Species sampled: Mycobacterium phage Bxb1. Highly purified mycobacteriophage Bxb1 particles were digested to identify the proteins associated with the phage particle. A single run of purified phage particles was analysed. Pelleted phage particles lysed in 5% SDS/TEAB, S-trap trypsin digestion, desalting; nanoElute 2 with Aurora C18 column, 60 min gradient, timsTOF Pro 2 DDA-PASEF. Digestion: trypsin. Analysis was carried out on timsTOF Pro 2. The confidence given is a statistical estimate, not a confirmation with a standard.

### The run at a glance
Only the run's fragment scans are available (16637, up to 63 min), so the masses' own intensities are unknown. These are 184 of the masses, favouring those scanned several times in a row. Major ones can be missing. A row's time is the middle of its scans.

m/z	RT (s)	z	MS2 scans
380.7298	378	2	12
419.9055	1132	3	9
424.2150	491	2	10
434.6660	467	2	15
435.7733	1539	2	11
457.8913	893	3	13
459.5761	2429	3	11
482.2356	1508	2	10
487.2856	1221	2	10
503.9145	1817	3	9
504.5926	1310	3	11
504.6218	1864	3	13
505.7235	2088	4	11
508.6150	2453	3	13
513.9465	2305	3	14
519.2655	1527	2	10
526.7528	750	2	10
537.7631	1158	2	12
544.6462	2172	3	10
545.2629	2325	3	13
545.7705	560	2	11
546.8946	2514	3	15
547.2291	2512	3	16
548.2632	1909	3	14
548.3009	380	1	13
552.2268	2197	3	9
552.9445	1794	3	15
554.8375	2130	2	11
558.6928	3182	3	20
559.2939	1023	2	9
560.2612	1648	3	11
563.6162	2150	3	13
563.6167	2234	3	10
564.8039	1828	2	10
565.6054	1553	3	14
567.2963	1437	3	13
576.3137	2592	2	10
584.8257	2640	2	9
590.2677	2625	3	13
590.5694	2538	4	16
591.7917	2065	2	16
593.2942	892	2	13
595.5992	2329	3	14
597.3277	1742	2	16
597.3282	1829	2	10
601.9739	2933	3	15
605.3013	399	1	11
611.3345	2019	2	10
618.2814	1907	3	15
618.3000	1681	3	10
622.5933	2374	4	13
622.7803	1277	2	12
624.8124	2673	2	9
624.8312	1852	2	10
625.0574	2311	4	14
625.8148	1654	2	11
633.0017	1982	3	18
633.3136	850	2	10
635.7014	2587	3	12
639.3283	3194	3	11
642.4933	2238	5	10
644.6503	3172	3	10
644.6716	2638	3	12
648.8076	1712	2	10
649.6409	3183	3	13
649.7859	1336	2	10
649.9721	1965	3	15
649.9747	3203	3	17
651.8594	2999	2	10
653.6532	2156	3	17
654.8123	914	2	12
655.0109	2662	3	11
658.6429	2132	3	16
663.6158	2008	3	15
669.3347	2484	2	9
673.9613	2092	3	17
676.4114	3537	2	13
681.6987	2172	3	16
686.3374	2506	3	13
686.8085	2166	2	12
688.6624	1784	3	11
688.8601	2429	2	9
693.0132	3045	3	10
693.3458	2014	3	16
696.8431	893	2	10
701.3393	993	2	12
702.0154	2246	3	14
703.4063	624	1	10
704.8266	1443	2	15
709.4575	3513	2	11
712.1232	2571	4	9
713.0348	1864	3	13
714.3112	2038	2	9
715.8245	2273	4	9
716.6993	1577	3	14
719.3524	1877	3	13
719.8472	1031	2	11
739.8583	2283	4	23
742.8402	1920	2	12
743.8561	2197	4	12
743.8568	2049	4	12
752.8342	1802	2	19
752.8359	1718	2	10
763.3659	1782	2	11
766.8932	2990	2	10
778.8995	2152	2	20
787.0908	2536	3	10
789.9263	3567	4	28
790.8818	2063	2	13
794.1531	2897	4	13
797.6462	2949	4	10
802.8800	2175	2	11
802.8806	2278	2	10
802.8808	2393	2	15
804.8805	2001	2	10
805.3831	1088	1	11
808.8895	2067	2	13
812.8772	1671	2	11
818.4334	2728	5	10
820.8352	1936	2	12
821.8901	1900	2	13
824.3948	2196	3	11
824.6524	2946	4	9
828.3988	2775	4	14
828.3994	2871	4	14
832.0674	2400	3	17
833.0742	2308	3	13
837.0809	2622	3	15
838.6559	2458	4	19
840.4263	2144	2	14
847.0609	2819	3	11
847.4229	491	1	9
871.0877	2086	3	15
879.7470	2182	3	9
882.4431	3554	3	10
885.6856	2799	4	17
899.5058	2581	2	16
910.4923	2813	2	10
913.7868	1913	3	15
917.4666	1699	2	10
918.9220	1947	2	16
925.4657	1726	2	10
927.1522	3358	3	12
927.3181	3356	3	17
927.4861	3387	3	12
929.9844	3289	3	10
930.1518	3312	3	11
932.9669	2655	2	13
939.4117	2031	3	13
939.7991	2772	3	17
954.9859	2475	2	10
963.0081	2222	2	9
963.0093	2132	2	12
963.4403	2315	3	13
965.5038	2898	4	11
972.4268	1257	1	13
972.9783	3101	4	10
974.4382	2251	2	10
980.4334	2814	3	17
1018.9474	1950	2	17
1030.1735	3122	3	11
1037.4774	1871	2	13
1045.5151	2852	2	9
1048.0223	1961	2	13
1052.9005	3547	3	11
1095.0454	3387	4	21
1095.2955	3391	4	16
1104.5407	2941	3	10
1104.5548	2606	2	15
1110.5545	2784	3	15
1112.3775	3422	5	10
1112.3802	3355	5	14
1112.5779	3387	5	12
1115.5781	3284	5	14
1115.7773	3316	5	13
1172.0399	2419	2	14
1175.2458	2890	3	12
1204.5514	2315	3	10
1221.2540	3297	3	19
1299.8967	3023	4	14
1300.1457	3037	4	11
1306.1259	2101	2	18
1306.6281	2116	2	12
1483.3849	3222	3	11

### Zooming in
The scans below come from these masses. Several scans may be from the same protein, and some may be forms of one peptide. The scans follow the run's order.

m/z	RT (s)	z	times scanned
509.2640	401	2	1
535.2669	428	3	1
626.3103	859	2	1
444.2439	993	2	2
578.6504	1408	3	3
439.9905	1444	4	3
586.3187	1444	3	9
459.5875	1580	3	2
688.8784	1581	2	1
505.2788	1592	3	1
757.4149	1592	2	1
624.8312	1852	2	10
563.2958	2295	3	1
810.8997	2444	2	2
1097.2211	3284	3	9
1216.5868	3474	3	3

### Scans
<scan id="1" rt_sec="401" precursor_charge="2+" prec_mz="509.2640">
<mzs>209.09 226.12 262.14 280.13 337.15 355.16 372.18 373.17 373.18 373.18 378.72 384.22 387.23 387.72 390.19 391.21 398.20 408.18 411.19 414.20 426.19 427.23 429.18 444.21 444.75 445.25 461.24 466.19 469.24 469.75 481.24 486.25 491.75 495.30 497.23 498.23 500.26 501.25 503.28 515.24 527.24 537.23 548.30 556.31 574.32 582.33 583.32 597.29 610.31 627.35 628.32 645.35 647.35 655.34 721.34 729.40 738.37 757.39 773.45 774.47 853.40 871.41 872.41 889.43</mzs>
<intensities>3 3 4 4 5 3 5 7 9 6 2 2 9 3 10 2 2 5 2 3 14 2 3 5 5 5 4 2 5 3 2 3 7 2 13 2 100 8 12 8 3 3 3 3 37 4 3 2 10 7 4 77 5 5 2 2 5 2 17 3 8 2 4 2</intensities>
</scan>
Identified fragments:
ion	m/z
y2	262.14
b3-H2O	355.16
y3-H2O	372.18
b3	373.18
y7-NH3++	378.72
y7++	387.23
y3	390.19
b4-H2O	426.19
b4	444.21
y8++	444.75
y8++ isotope	445.25
y4-NH3	486.25
b5-H2O	497.23
b5-NH3	498.23
prec-H2O++	500.26
y4	503.28
b5	515.24
y5-H2O	556.31
y5	574.32
b6-H2O	610.31
y6-H2O	627.35
b6	628.32
y6	645.35
b7-H2O	738.37
y7	773.45
b8-H2O	853.40
b8	871.41
Peptide candidates:
1) EDKAAIQDK (99%)
From: Tapemeasure protein (22, Q9B099)

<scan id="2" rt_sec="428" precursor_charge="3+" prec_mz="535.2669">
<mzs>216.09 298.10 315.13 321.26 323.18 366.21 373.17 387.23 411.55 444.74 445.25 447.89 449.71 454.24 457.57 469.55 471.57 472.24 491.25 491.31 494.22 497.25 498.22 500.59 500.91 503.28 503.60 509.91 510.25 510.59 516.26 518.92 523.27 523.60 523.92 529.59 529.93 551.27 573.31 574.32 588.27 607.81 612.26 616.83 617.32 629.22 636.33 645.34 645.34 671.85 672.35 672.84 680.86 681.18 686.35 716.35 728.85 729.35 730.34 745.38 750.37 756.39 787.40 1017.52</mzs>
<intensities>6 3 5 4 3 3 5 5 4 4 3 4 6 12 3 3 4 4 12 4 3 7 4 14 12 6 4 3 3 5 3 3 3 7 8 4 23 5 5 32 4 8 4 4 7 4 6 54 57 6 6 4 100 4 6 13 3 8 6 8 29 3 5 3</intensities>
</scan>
Against scan 1, the neutral mass is about 586.27 Da heavier. Recurring here: scan 1's y4, y5, y6, y7++ and y8++.
Identified fragments:
ion	m/z
b3-NH3	298.10
b3	315.13
y6++	323.18
y3-NH3	373.17
y7++	387.23
y8++	444.74
y13+++	454.24
y14+++	497.25
y4	503.28
prec-NH3+++	529.59
b11++	551.27
y10++	573.31
y5	574.32
b12++	607.81
y11++	616.83
y12-H2O++	636.33
y12++	645.34
y6	645.34
y13-H2O++	671.85
y13-NH3++	672.35
y13++	680.86
b14++	729.35
y14++	745.38
y9	1017.52
Peptide candidates:
1) NEAGSKEDKAAIQDK (99%)
From: Tapemeasure protein (22, Q9B099)

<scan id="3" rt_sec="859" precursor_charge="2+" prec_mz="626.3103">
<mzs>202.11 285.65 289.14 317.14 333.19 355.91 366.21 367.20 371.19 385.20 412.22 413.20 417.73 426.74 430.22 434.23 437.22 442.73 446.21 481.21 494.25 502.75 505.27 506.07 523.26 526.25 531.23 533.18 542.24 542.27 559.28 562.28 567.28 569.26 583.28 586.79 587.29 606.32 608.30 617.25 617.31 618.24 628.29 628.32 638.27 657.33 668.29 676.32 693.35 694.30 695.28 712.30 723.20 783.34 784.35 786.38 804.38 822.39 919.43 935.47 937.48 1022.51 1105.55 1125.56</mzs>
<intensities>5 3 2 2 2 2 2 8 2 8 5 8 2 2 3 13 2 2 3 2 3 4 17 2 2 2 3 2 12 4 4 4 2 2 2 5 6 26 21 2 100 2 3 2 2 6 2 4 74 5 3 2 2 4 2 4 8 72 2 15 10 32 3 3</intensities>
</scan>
Identified fragments:
ion	m/z
a3	289.14
b3	317.14
y3	333.19
b4-H2O	412.22
b4-NH3	413.20
b4	430.22
y4	434.23
y10-H2O++	502.75
y5	505.27
b5-NH3	542.24
b5	559.28
y11++	562.28
y6	606.32
prec-H2O++	617.31
b6-H2O	628.29
y7-NH3	676.32
y7	693.35
y8-H2O	804.38
y8	822.39
b9	919.43
y9	935.47
y10	1022.51
y11-H2O	1105.55
Peptide candidates:
1) QTSLESTATASR (99%)
From: Tapemeasure protein (22, Q9B099)

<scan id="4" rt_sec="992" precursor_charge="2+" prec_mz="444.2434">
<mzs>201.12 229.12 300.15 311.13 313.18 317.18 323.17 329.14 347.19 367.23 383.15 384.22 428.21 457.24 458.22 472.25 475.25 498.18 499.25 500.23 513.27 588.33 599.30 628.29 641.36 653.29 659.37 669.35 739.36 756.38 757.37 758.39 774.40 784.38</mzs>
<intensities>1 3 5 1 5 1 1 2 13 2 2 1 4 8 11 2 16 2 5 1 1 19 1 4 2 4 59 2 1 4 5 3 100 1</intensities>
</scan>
Identified fragments:
ion	m/z
a2	201.12
b2	229.12
b3	300.15
QAE-H2O internal	311.13
ALQ internal	313.18
QAE internal	329.14
y3	347.19
ALQA internal	384.22
DALQ internal	428.21
y4-H2O	457.24
y4-NH3	458.22
y4	475.25
y5	588.33
y6-H2O	641.36
y6	659.37
y7-H2O	756.38
y7-NH3	757.37
y7	774.40
Peptide candidates:
1) IDALQAEK (99%)
From: Tapemeasure protein (22, Q9B099)

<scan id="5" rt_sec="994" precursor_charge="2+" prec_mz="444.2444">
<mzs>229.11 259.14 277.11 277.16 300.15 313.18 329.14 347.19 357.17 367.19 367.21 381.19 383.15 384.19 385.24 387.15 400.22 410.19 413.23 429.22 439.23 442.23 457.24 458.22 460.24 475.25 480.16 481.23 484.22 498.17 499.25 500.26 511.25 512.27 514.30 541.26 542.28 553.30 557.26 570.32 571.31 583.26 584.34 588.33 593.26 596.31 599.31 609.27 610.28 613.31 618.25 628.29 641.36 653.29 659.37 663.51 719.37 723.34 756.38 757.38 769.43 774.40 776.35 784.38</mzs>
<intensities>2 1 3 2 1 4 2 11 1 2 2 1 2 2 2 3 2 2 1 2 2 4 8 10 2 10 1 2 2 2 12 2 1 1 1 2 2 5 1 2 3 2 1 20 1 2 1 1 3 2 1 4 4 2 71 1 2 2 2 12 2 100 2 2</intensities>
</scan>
Same precursor as scan 4 and at about the same time. Shared peaks include scan 4's b2, b3, y3, y4, y5, y6 and y7.
Identified fragments:
ion	m/z
b2	229.11
b3	300.15
ALQ internal	313.18
QAE internal	329.14
y3	347.19
a4	385.24
b4	413.23
LQAE internal	442.23
y4-H2O	457.24
y4-NH3	458.22
y4	475.25
y5-H2O	570.32
y5-NH3	571.31
y5	588.33
y6-H2O	641.36
y6	659.37
y7-H2O	756.38
y7-NH3	757.38
y7	774.40
Peptide candidates:
1) IDALQAEK (99%)
From: Tapemeasure protein (22, Q9B099)

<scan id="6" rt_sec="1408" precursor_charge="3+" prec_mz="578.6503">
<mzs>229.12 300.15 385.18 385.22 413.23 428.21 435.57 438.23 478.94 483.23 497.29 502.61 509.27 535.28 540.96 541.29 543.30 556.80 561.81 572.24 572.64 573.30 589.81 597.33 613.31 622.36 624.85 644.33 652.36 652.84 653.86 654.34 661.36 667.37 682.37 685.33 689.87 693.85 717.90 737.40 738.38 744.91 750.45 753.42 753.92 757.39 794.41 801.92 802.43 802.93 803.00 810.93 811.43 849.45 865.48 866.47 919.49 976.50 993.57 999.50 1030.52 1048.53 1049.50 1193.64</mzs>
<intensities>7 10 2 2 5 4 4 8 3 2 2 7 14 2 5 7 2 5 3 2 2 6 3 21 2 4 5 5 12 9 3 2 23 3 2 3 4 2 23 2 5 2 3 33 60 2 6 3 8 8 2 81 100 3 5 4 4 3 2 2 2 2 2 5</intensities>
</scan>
Against scan 5, the neutral mass is about 846.45 Da heavier. Shared peaks include scan 5's b2, b3 and b4. Shifted by that mass: that scan's y3 to 1193.64 (y10 here).
Identified fragments:
ion	m/z
b2	229.12
b3	300.15
b4	413.23
y3	438.23
y8++	497.29
y13+++	502.61
y4	509.27
y14+++	540.96
b5	541.29
b10++	556.80
y9++	561.81
prec-H2O+++	572.64
y10++	597.33
y5	622.36
y11-H2O++	652.36
y11-NH3++	652.84
y11++	661.36
y12++	717.90
y13-NH3++	744.91
y6	750.45
y13++	753.42
b14++	794.41
y14-H2O++	801.92
y14-NH3++	802.43
y14-NH3++ isotope	802.93
y14++	810.93
y14++ isotope	811.43
y7	865.48
y8	993.57
y10	1193.64
Peptide candidates:
1) IDALQAEKDKLAYQK (99%)
From: Tapemeasure protein (22, Q9B099)

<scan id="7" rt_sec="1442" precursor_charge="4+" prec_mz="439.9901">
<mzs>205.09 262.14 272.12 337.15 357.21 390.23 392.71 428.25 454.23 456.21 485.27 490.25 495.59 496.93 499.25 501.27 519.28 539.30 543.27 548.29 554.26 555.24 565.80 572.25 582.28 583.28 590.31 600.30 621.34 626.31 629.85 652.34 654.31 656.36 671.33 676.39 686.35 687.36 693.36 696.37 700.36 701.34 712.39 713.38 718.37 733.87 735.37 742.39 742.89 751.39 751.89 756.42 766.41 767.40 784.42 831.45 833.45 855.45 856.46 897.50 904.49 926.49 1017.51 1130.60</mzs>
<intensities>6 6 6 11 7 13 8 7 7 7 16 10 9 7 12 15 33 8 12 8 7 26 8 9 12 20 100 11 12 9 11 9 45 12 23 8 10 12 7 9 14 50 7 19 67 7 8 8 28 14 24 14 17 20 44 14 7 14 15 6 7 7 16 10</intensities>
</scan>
Identified fragments:
ion	m/z
y2	262.14
DKI internal	357.21
y3	390.23
IQDK internal	485.27
b5	499.25
y13+++	501.27
y4	519.28
y10++	565.80
y5	590.31
y11-NH3++	621.34
y11++	629.85
y12++	687.36
y6-H2O	700.36
y6-NH3	701.34
y6	718.37
y13-H2O++	742.39
y13-NH3++	742.89
y13++	751.39
y13++ isotope	751.89
y7	831.45
b8	855.45
b8 isotope	856.46
b9	926.49
y9	1017.51
y10	1130.60
Peptide candidates:
1) AAIQDKIDALQAEKDK (99%)
From: Tapemeasure protein (22, Q9B099)

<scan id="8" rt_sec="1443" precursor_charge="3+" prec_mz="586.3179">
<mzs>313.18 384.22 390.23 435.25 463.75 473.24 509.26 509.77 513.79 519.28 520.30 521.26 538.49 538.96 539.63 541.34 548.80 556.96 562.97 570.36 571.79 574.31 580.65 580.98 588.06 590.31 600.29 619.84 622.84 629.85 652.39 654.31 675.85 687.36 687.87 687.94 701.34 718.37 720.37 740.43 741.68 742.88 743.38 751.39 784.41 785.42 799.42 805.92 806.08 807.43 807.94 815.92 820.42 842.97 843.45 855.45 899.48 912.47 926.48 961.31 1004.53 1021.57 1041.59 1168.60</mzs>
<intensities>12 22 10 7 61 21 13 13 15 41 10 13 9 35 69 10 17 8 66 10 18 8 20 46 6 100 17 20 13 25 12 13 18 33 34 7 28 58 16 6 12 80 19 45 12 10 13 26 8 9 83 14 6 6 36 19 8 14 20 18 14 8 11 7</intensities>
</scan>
The same neutral mass as scan 7, at another charge and at about the same time. The peaks in common include that scan's b9, y3, y4, y5, y6, y11++, y12++ and y13++.
Identified fragments:
ion	m/z
AIQ internal	313.18
b4	384.22
y3	390.23
b9++	463.75
y9++	509.26
y4	519.28
b10++	520.30
y14+++	538.96
prec-NH3+++	580.65
y5	590.31
b12++	619.84
y11++	629.85
b13-NH3++	675.85
y12++	687.36
y12++ isotope	687.87
y6-NH3	701.34
y6	718.37
b7	740.43
y13-NH3++	742.88
y13++	751.39
y14-NH3++	799.42
b15++	805.92
y14++	807.94
y15++	843.45
b8	855.45
b9	926.48
b10-H2O	1021.57
Peptide candidates:
1) AAIQDKIDALQAEKDK (99%)
From: Tapemeasure protein (22, Q9B099)

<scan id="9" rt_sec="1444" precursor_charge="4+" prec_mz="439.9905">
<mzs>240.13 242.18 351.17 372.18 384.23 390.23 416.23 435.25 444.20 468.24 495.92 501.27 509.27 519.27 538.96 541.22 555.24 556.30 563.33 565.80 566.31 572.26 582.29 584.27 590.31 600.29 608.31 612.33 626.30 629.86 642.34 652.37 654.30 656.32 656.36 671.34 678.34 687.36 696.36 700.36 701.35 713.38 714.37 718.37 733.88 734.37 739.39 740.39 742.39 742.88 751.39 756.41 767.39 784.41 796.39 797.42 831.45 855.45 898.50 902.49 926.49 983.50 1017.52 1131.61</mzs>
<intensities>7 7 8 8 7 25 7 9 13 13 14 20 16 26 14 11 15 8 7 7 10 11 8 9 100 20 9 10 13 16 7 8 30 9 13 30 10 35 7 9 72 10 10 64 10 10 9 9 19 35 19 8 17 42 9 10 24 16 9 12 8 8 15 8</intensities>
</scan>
The same neutral mass as scan 8, at another charge and at about the same time. Recurring here: scan 8's y4, y5, y6, y9++, y11++, y12++, y13++ and y14+++.
Identified fragments:
ion	m/z
KI internal	242.18
y6-NH3++	351.17
b4	384.23
y3	390.23
y7++	416.23
y13+++	501.27
y9++	509.27
y4	519.27
y14+++	538.96
y10++	565.80
y5	590.31
y11++	629.86
y12++	687.36
y6-H2O	700.36
y6-NH3	701.35
y6	718.37
b14-H2O++	739.39
y13-H2O++	742.39
y13-NH3++	742.88
y13++	751.39
b15-NH3++	797.42
y7	831.45
b8	855.45
a9	898.50
y8	902.49
b9	926.49
y9	1017.52
Peptide candidates:
1) AAIQDKIDALQAEKDK (99%)
From: Tapemeasure protein (22, Q9B099)

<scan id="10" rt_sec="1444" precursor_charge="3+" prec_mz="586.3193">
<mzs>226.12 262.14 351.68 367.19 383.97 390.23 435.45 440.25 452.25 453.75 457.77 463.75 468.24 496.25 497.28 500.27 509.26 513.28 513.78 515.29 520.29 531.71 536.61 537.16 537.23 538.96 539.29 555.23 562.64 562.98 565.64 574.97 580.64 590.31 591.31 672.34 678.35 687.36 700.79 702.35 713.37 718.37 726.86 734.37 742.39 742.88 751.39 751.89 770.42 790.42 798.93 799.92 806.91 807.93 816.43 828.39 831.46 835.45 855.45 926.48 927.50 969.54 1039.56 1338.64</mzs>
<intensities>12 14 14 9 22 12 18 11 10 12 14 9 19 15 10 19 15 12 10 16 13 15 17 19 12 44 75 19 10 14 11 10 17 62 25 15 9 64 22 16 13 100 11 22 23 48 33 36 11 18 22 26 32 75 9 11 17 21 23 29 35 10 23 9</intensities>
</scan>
The same neutral mass as scan 9, at another charge and at about the same time. Recurring here: scan 9's y3, y5, y6, y7, y9++, y12++, y13++ and y14+++.
Identified fragments:
ion	m/z
y2	262.14
b4-NH3	367.19
y3	390.23
b9++	463.75
y9-H2O++	500.27
y9++	509.26
b10++	520.29
y14+++	538.96
y14+++ isotope	539.29
prec-NH3+++	580.64
y5	590.31
y12-H2O++	678.35
y12++	687.36
y6	718.37
y13-H2O++	742.39
y13-NH3++	742.88
y13++	751.39
y13++ isotope	751.89
y14-H2O++	798.93
y14++	807.93
y7	831.46
b8	855.45
b9	926.48
b10	1039.56
Peptide candidates:
1) AAIQDKIDALQAEKDK (99%)
From: Tapemeasure protein (22, Q9B099)

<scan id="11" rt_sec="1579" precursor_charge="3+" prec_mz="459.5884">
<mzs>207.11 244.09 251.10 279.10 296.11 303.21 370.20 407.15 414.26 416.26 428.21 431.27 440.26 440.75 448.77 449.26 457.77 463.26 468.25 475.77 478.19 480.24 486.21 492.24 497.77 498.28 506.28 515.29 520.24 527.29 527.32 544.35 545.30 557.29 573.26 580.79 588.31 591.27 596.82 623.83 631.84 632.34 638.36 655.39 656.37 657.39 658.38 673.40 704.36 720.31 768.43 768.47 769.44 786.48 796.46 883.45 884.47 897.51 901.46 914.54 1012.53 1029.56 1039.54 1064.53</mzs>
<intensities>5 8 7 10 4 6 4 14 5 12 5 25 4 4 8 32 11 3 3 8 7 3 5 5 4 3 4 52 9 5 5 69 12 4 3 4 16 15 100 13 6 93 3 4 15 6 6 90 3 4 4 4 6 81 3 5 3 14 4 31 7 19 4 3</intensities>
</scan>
Identified fragments:
ion	m/z
YD-CO internal	251.10
YD internal	279.10
y2	303.21
YDQ internal	407.15
y3	431.27
y7-H2O++	448.77
y7-NH3++	449.26
y7++	457.77
AYDQ internal	478.19
y8-H2O++	506.28
y8++	515.29
YDQL internal	520.24
ELQR internal	527.29
y4-NH3	527.32
y4	544.35
b5-H2O	573.26
y9-NH3++	588.31
b5	591.27
y9++	596.82
y10++	632.34
y5-H2O	655.39
y5-NH3	656.37
y5	673.40
b6	704.36
y6-H2O	768.47
y6	786.48
y7-NH3	897.51
y7	914.54
y8-NH3	1012.53
y8	1029.56
Peptide candidates:
1) LAYDQLELQRK (99%)
From: Tapemeasure protein (22, Q9B099)

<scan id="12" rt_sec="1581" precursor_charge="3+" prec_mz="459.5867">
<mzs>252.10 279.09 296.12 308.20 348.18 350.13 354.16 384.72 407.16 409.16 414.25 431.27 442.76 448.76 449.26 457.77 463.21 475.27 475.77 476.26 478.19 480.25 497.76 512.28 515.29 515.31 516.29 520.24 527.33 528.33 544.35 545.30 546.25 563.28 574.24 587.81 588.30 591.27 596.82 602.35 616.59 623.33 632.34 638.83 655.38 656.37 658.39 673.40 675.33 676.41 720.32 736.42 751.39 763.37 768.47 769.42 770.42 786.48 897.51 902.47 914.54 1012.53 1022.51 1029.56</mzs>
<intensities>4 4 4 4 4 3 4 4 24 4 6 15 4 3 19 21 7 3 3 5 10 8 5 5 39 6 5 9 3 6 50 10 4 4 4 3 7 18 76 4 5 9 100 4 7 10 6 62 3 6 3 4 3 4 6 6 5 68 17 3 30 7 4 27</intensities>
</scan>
Same precursor as scan 11 and at about the same time. The peaks in common include scan 11's y5, y6, y7, y7++, y8, y8++, y9++ and y10++.
Identified fragments:
ion	m/z
YDQ internal	407.16
y3-NH3	414.25
y3	431.27
y7-H2O++	448.76
y7++	457.77
b4	463.21
AYDQ internal	478.19
y8++	515.29
YDQL internal	520.24
y4-NH3	527.33
y4	544.35
a5	563.28
b5-NH3	574.24
y9-H2O++	587.81
y9-NH3++	588.30
b5	591.27
y9++	596.82
y10-H2O++	623.33
y10++	632.34
y5-H2O	655.38
y5-NH3	656.37
y5	673.40
y6-H2O	768.47
y6	786.48
y7-NH3	897.51
y7	914.54
y8-NH3	1012.53
y8	1029.56
Peptide candidates:
1) LAYDQLELQRK (99%)
From: Tapemeasure protein (22, Q9B099)

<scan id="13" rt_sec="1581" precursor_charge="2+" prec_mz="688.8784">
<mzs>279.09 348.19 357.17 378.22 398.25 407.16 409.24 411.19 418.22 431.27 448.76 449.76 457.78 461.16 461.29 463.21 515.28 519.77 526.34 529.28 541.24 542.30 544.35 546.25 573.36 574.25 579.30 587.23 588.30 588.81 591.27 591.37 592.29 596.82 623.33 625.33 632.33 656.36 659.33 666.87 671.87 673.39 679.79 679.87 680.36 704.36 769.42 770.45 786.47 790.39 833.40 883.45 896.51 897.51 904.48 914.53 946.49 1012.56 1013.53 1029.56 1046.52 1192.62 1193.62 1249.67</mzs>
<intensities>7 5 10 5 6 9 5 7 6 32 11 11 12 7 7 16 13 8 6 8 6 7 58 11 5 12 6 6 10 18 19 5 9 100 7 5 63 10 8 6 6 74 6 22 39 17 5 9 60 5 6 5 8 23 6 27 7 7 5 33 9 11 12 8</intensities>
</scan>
The same neutral mass as scan 11, at another charge and at about the same time. Shared peaks include that scan's y5, y6, y7, y7++, y8, y8++, y9++ and y10++.
Identified fragments:
ion	m/z
YD internal	279.09
b3	348.19
DQL internal	357.17
LQR internal	398.25
y3	431.27
y7-H2O++	448.76
y7++	457.78
b4	463.21
y8++	515.28
y4	544.35
b5-NH3	574.25
y9-NH3++	588.30
b5	591.27
y9++	596.82
y10-H2O++	623.33
y10++	632.33
y5-NH3	656.36
y5	673.39
prec-H2O++	679.87
prec-NH3++	680.36
b6	704.36
y6	786.47
b7	833.40
y7-H2O	896.51
y7-NH3	897.51
y7	914.53
b8	946.49
y8-NH3	1012.56
y8	1029.56
y9	1192.62
y9 isotope	1193.62
Peptide candidates:
1) LAYDQLELQRK (99%)
From: Tapemeasure protein (22, Q9B099)

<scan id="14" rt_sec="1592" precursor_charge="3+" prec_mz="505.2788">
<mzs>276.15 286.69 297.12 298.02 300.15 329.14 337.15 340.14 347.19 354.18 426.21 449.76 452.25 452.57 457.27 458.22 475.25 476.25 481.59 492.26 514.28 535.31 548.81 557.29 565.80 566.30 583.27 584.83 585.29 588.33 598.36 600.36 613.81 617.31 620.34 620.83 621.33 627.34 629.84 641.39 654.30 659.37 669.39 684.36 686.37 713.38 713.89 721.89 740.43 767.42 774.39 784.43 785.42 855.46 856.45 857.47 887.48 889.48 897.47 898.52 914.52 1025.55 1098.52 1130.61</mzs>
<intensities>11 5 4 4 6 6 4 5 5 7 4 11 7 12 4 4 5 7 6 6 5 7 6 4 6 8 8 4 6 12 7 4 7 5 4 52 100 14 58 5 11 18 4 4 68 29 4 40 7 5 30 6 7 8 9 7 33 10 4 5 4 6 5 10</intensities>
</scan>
Compared with scan 7, the neutral mass is about 243.12 Da lighter. Shared peaks include scan 7's b8. Shifted by that mass: scan 7's y4 to 276.15 (y2 here), y5 to 347.19 (y3 here), y6 to 475.25 (y4 here), y7 to 588.33 (y5 here), y9 to 774.39 (y7 here).
Identified fragments:
ion	m/z
y2	276.15
IDA internal	300.15
y3	347.19
y4-NH3	458.22
y4	475.25
y10-NH3++	557.29
y10++	565.80
y10++ isotope	566.30
y5	588.33
y11-H2O++	620.83
y11-NH3++	621.33
b6	627.34
y11++	629.84
y6	659.37
b13++	684.36
y12++	686.37
y13-NH3++	713.38
y13++	721.89
b7	740.43
y7	774.39
b8	855.46
y8	887.48
y10	1130.61
Peptide candidates:
1) AAIQDKIDALQAEK (99%)
From: Tapemeasure protein (22, Q9B099)

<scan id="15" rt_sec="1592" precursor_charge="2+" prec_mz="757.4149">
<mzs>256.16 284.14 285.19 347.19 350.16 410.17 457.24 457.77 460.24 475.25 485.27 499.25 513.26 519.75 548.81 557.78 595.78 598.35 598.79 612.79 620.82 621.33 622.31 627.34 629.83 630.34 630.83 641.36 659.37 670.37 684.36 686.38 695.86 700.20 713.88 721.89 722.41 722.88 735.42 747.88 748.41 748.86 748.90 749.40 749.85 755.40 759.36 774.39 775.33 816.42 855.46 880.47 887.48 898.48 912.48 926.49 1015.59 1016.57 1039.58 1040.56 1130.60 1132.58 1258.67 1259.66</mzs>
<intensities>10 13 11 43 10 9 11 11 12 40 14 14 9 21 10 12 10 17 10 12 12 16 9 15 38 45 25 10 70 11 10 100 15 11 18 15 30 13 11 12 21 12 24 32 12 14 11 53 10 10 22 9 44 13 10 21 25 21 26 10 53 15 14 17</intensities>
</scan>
Same neutral mass as scan 14, in a different charge state and at about the same time. The peaks in common include scan 14's y4, y6, y7, y8, y10, y11++, y12++ and y13++.
Identified fragments:
ion	m/z
b3	256.16
y3	347.19
y4-H2O	457.24
y4	475.25
IQDK internal	485.27
b5	499.25
y11-H2O++	620.82
b6	627.34
y11++	629.83
y11++ isotope	630.34
y6-H2O	641.36
y6	659.37
b13++	684.36
y12++	686.38
y13++	721.89
b7-H2O	722.41
prec-H2O++	748.41
prec-NH3++	748.90
prec-NH3++ isotope	749.40
y7	774.39
b8	855.46
y8	887.48
b9	926.49
y9	1015.59
b10	1039.58
y10	1130.60
y11	1258.67
Peptide candidates:
1) AAIQDKIDALQAEK (99%)
From: Tapemeasure protein (22, Q9B099)

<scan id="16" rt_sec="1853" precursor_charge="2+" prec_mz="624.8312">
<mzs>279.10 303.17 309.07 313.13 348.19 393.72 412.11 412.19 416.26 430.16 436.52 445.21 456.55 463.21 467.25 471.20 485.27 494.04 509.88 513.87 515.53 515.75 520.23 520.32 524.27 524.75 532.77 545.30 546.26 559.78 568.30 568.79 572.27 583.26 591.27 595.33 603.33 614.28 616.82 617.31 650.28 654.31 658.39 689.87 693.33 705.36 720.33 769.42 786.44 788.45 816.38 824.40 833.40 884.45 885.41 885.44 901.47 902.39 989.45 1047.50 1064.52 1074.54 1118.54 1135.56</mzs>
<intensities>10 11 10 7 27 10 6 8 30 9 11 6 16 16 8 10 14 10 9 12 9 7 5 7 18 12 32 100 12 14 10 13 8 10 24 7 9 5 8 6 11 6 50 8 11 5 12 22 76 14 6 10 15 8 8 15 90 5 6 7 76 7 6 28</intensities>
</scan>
Against scan 12, the neutral mass is about 128.09 Da lighter. The peaks in common include that scan's b4 and b5. Shifted by that mass: scan 12's y3 to 303.17 (y2 here), y4 to 416.26 (y3 here), y5 to 545.30 (y4 here), y6 to 658.39 (y5 here), y7 to 786.44 (y6 here).
Identified fragments:
ion	m/z
YD internal	279.10
y2	303.17
b3	348.19
y6++	393.72
y3	416.26
b4-H2O	445.21
b4	463.21
YDQL internal	520.23
y8++	532.77
y4	545.30
y9-NH3++	559.78
b5	591.27
y5	658.39
y6-NH3	769.42
y6	786.44
b7-NH3	816.38
b7	833.40
y7-NH3	884.45
y7	901.47
y8-NH3	1047.50
y8	1064.52
b9	1074.54
y9-NH3	1118.54
y9	1135.56
Peptide candidates:
1) LAYDQLELQR (99%)
From: Tapemeasure protein (22, Q9B099)

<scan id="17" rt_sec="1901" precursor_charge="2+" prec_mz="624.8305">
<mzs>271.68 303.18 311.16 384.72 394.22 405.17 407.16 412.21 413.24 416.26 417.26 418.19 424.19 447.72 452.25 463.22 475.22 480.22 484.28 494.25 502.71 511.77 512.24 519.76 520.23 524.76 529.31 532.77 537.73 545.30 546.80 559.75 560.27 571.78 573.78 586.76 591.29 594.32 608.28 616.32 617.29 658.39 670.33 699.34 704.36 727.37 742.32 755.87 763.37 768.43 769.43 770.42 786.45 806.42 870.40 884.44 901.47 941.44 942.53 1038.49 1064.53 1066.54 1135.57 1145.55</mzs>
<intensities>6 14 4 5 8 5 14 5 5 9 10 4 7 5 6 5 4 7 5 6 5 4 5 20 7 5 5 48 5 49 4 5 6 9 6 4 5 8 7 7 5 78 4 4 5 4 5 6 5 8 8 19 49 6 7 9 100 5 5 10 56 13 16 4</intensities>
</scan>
The same precursor as scan 16. Shared peaks include scan 16's y3, y4, y5, y6, y7, y8, y8++ and y9.
Identified fragments:
ion	m/z
y2	303.18
y6-H2O++	384.72
YDQ internal	407.16
y3	416.26
b4	463.22
QLEL internal	484.28
YDQL internal	520.23
y8++	532.77
y4	545.30
prec-NH3++	616.32
y5	658.39
b6	704.36
y6-H2O	768.43
y6	786.45
y7-NH3	884.44
y7	901.47
y8	1064.53
y9	1135.57
Peptide candidates:
1) LAYDQLELQR (99%)
From: Tapemeasure protein (22, Q9B099)

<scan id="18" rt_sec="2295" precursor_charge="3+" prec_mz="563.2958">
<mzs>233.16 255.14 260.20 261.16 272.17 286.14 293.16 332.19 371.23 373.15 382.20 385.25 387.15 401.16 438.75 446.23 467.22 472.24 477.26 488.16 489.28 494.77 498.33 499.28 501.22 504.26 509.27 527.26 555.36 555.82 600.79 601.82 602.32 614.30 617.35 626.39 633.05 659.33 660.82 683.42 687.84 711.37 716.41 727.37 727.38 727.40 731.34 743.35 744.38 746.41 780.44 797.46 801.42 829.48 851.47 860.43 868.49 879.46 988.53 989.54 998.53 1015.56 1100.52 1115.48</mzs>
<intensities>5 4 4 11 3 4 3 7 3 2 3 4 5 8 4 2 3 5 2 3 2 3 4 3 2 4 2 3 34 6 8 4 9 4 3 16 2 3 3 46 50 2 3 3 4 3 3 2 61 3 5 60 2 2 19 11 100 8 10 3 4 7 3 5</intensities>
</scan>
Identified fragments:
ion	m/z
y2	260.20
LGD internal	286.14
b4	371.23
GDDV internal	387.15
LGDD internal	401.16
b9++	472.24
y8++	494.77
y4	504.26
b10-H2O++	527.26
y10++	601.82
y5	617.35
y11++	659.33
y12++	687.84
y6-H2O	727.40
y13++	744.38
y7	860.43
y8	988.53
Peptide candidates:
1) SLLGDDVKDQLDELK (99%)
From: Tapemeasure protein (22, Q9B099)

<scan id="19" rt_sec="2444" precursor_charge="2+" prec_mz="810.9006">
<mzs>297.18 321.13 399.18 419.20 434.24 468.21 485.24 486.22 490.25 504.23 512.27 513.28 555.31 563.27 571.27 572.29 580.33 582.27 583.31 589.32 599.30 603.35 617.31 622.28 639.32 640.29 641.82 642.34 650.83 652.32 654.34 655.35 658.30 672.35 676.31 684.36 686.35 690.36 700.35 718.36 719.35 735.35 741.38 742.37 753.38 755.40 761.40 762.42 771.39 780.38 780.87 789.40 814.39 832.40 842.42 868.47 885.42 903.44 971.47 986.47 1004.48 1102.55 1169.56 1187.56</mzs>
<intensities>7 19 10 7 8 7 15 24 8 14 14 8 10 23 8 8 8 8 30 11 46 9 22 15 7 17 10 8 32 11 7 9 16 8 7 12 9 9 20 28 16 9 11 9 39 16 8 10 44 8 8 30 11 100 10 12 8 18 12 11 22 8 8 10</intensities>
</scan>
Identified fragments:
ion	m/z
b4-H2O	399.18
b5-H2O	486.22
b5	504.23
PTAEL internal	512.27
y6	563.27
PTAELA internal	583.31
a6	589.32
b6-H2O	599.30
b6	617.31
a7	690.36
b7-H2O	700.35
b7	718.36
y8	735.35
a8	761.40
b8-H2O	771.39
b8	789.40
y9-H2O	814.39
y9	832.40
y10	903.44
y11	1004.48
b12-H2O	1169.56
Peptide candidates:
1) DLTSSLTAPTAELASGS (90%)
From: Tapemeasure protein (22, Q9B099)

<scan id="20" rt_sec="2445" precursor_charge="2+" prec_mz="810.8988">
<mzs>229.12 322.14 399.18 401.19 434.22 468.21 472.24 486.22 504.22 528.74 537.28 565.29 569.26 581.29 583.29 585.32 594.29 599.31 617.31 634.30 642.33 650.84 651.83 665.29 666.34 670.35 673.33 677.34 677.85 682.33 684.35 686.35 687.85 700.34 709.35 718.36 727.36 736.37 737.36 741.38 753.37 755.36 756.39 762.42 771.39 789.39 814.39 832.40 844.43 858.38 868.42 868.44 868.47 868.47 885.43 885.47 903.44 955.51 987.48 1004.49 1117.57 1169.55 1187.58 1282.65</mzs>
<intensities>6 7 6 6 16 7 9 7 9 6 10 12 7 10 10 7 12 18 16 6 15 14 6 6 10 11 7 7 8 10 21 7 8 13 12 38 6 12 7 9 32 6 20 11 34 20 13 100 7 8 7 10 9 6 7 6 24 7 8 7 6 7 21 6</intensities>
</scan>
The same precursor as scan 19 and at about the same time. Recurring here: scan 19's b5, b6, b7, b8, y9, y10 and y11.
Identified fragments:
ion	m/z
b2	229.12
b4-H2O	399.18
y5	434.22
b5-H2O	486.22
b5	504.22
b6-H2O	599.31
b6	617.31
y7	634.30
b7-H2O	700.34
b7	718.36
b8-H2O	771.39
b8	789.39
y9-H2O	814.39
y9	832.40
b9-H2O	868.44
y10-H2O	885.43
y10	903.44
b10	987.48
y11	1004.49
y12	1117.57
b12-H2O	1169.55
b12	1187.58
b13-H2O	1282.65
Peptide candidates:
1) DLTSSLTAPTAELASGS (90%)
From: Tapemeasure protein (22, Q9B099)

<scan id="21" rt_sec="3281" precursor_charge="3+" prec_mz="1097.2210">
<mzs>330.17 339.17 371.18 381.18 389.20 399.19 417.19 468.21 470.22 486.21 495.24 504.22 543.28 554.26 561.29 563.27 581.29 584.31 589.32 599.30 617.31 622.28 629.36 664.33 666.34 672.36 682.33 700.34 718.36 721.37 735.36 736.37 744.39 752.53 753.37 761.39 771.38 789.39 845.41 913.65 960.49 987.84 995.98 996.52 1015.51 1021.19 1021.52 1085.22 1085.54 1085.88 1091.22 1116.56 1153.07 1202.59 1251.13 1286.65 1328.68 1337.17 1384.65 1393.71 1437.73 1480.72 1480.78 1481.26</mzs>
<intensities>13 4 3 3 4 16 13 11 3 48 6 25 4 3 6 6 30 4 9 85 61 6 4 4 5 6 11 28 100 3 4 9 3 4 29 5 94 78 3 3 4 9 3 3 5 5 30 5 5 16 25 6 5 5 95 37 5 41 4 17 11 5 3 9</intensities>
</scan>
Compared with scan 19, this peptide measures about 1668.85 Da heavier. The peaks in common include that scan's b5, b6, b7 and b8.
Identified fragments:
ion	m/z
b3	330.17
a4	389.20
b4-H2O	399.19
b4	417.19
b5-H2O	486.21
b5	504.22
a6	589.32
b6-H2O	599.30
b6	617.31
b7-H2O	700.34
b7	718.36
y13-H2O++	735.36
y13++	744.39
b8-H2O	771.38
b8	789.39
prec-H2O+++	1091.22
y21++	1116.56
y23++	1202.59
y24++	1251.13
y25++	1286.65
y26-NH3++	1328.68
b27++	1337.17
b28++	1393.71
Peptide candidates:
1) DLTSSLTAPTAELASGSSLLGDDVKDQLDELK (90%)
From: Tapemeasure protein (22, Q9B099)

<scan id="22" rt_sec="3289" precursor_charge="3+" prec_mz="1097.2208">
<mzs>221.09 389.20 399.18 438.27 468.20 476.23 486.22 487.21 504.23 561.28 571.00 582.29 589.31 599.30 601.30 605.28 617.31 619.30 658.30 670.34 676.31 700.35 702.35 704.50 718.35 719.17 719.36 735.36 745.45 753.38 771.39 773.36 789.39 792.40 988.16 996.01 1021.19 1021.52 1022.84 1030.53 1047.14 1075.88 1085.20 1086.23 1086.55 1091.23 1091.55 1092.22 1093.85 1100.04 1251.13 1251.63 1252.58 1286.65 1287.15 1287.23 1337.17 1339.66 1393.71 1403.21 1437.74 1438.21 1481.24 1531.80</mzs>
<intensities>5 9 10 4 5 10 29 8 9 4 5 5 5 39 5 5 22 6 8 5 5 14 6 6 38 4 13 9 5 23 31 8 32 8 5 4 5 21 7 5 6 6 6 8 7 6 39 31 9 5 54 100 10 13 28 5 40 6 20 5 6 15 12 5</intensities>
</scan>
The same precursor as scan 21 and at about the same time. The peaks in common include scan 21's b5, b6, b7, b8, b27++, b28++, y24++ and y25++.
Identified fragments:
ion	m/z
LTSS internal	389.20
b4-H2O	399.18
b5-H2O	486.22
b5	504.23
b6-H2O	599.30
b6	617.31
b7-H2O	700.35
b7	718.35
y13-H2O++	735.36
b8-H2O	771.39
b8	789.39
y14-NH3++	792.40
y30+++	1021.19
prec-H2O+++	1091.23
prec-NH3+++	1091.55
y24++	1251.13
y24++ isotope	1251.63
y25++	1286.65
y25++ isotope	1287.15
b27++	1337.17
b28++	1393.71
Peptide candidates:
1) DLTSSLTAPTAELASGSSLLGDDVKDQLDELK (60%)
From: Tapemeasure protein (22, Q9B099), if the peptide is right

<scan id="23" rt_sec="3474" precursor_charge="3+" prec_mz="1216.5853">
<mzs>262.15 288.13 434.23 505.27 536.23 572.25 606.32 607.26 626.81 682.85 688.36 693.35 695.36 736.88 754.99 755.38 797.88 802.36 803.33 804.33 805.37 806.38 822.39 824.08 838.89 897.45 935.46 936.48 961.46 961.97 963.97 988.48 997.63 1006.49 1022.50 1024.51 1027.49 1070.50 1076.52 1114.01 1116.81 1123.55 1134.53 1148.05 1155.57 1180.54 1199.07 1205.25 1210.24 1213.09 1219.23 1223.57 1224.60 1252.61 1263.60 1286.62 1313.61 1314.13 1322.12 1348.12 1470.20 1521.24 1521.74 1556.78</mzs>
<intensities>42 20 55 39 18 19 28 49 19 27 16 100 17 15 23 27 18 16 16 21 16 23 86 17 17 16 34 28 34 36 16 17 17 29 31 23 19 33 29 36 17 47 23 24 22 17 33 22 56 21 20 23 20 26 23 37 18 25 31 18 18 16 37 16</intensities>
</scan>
Compared with scan 3, this peptide measures about 2396.13 Da heavier. Shared peaks include scan 3's y4, y5, y6, y7, y8 and y10.
Identified fragments:
ion	m/z
y2	262.15
y4	434.23
y5	505.27
b5	536.23
y6	606.32
b6	607.26
y12++	626.81
y7	693.35
y15++	755.38
b8	805.37
y8	822.39
y19++	961.97
y10	1022.50
y20++	1027.49
b11	1076.52
y11	1123.55
y24++	1213.09
b12	1223.57
y12	1252.61
y25++	1286.62
y26-NH3++	1313.61
y26++	1322.12
y30++	1521.24
y30++ isotope	1521.74
y31++	1556.78
Peptide candidates:
1) ETFGTAPTSLAFNLGSMQGDLSGLQ[Deamidated]TSLESTATASR (65%)
2) ETFGTAPTSLAFN[Deamidated]LGSMQGDLSGLQTSLESTATASR (10%)
3) ETFGTAPTSLAFNLGSMQ[Deamidated]GDLSGLQTSLESTATASR (10%)
From: Tapemeasure protein (22, Q9B099)

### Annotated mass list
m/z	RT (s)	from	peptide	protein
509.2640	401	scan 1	EDKAAIQDK	Tapemeasure protein (Q9B099)
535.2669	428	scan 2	NEAGSKEDKAAIQDK	Tapemeasure protein (Q9B099)
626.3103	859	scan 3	QTSLESTATASR	Tapemeasure protein (Q9B099)
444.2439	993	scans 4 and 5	IDALQAEK	Tapemeasure protein (Q9B099)
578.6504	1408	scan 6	IDALQAEKDKLAYQK	Tapemeasure protein (Q9B099)
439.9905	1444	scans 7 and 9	AAIQDKIDALQAEKDK	Tapemeasure protein (Q9B099)
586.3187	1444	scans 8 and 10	AAIQDKIDALQAEKDK	Tapemeasure protein (Q9B099)
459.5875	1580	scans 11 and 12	LAYDQLELQRK	Tapemeasure protein (Q9B099)
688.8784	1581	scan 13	LAYDQLELQRK	Tapemeasure protein (Q9B099)
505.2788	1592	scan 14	AAIQDKIDALQAEK	Tapemeasure protein (Q9B099)
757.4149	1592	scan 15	AAIQDKIDALQAEK	Tapemeasure protein (Q9B099)
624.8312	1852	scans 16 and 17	LAYDQLELQR	Tapemeasure protein (Q9B099)
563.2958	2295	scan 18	SLLGDDVKDQLDELK	Tapemeasure protein (Q9B099)
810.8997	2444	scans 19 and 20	DLTSSLTAPTAELASGS	Tapemeasure protein (Q9B099)
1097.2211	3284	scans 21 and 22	DLTSSLTAPTAELASGSSLLGDDVKDQLDELK	Tapemeasure protein (Q9B099)
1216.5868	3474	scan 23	ETFGTAPTSLAFNLGSMQGDLSGLQ[Deamidated]TSLESTATASR (site uncertain)	Tapemeasure protein (Q9B099)

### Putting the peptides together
- Scans 1, 2, 3, 4, 5, 6, 7, 8, 9, 10, 11, 12, 13, 14, 15, 16, 17, 18, 19, 20, 21 and 23: 13 peptides of Tapemeasure protein (22, Q9B099). These scans cover residues 602-680 and 687-716 of its 823 residues. Scan 22 may belong here too.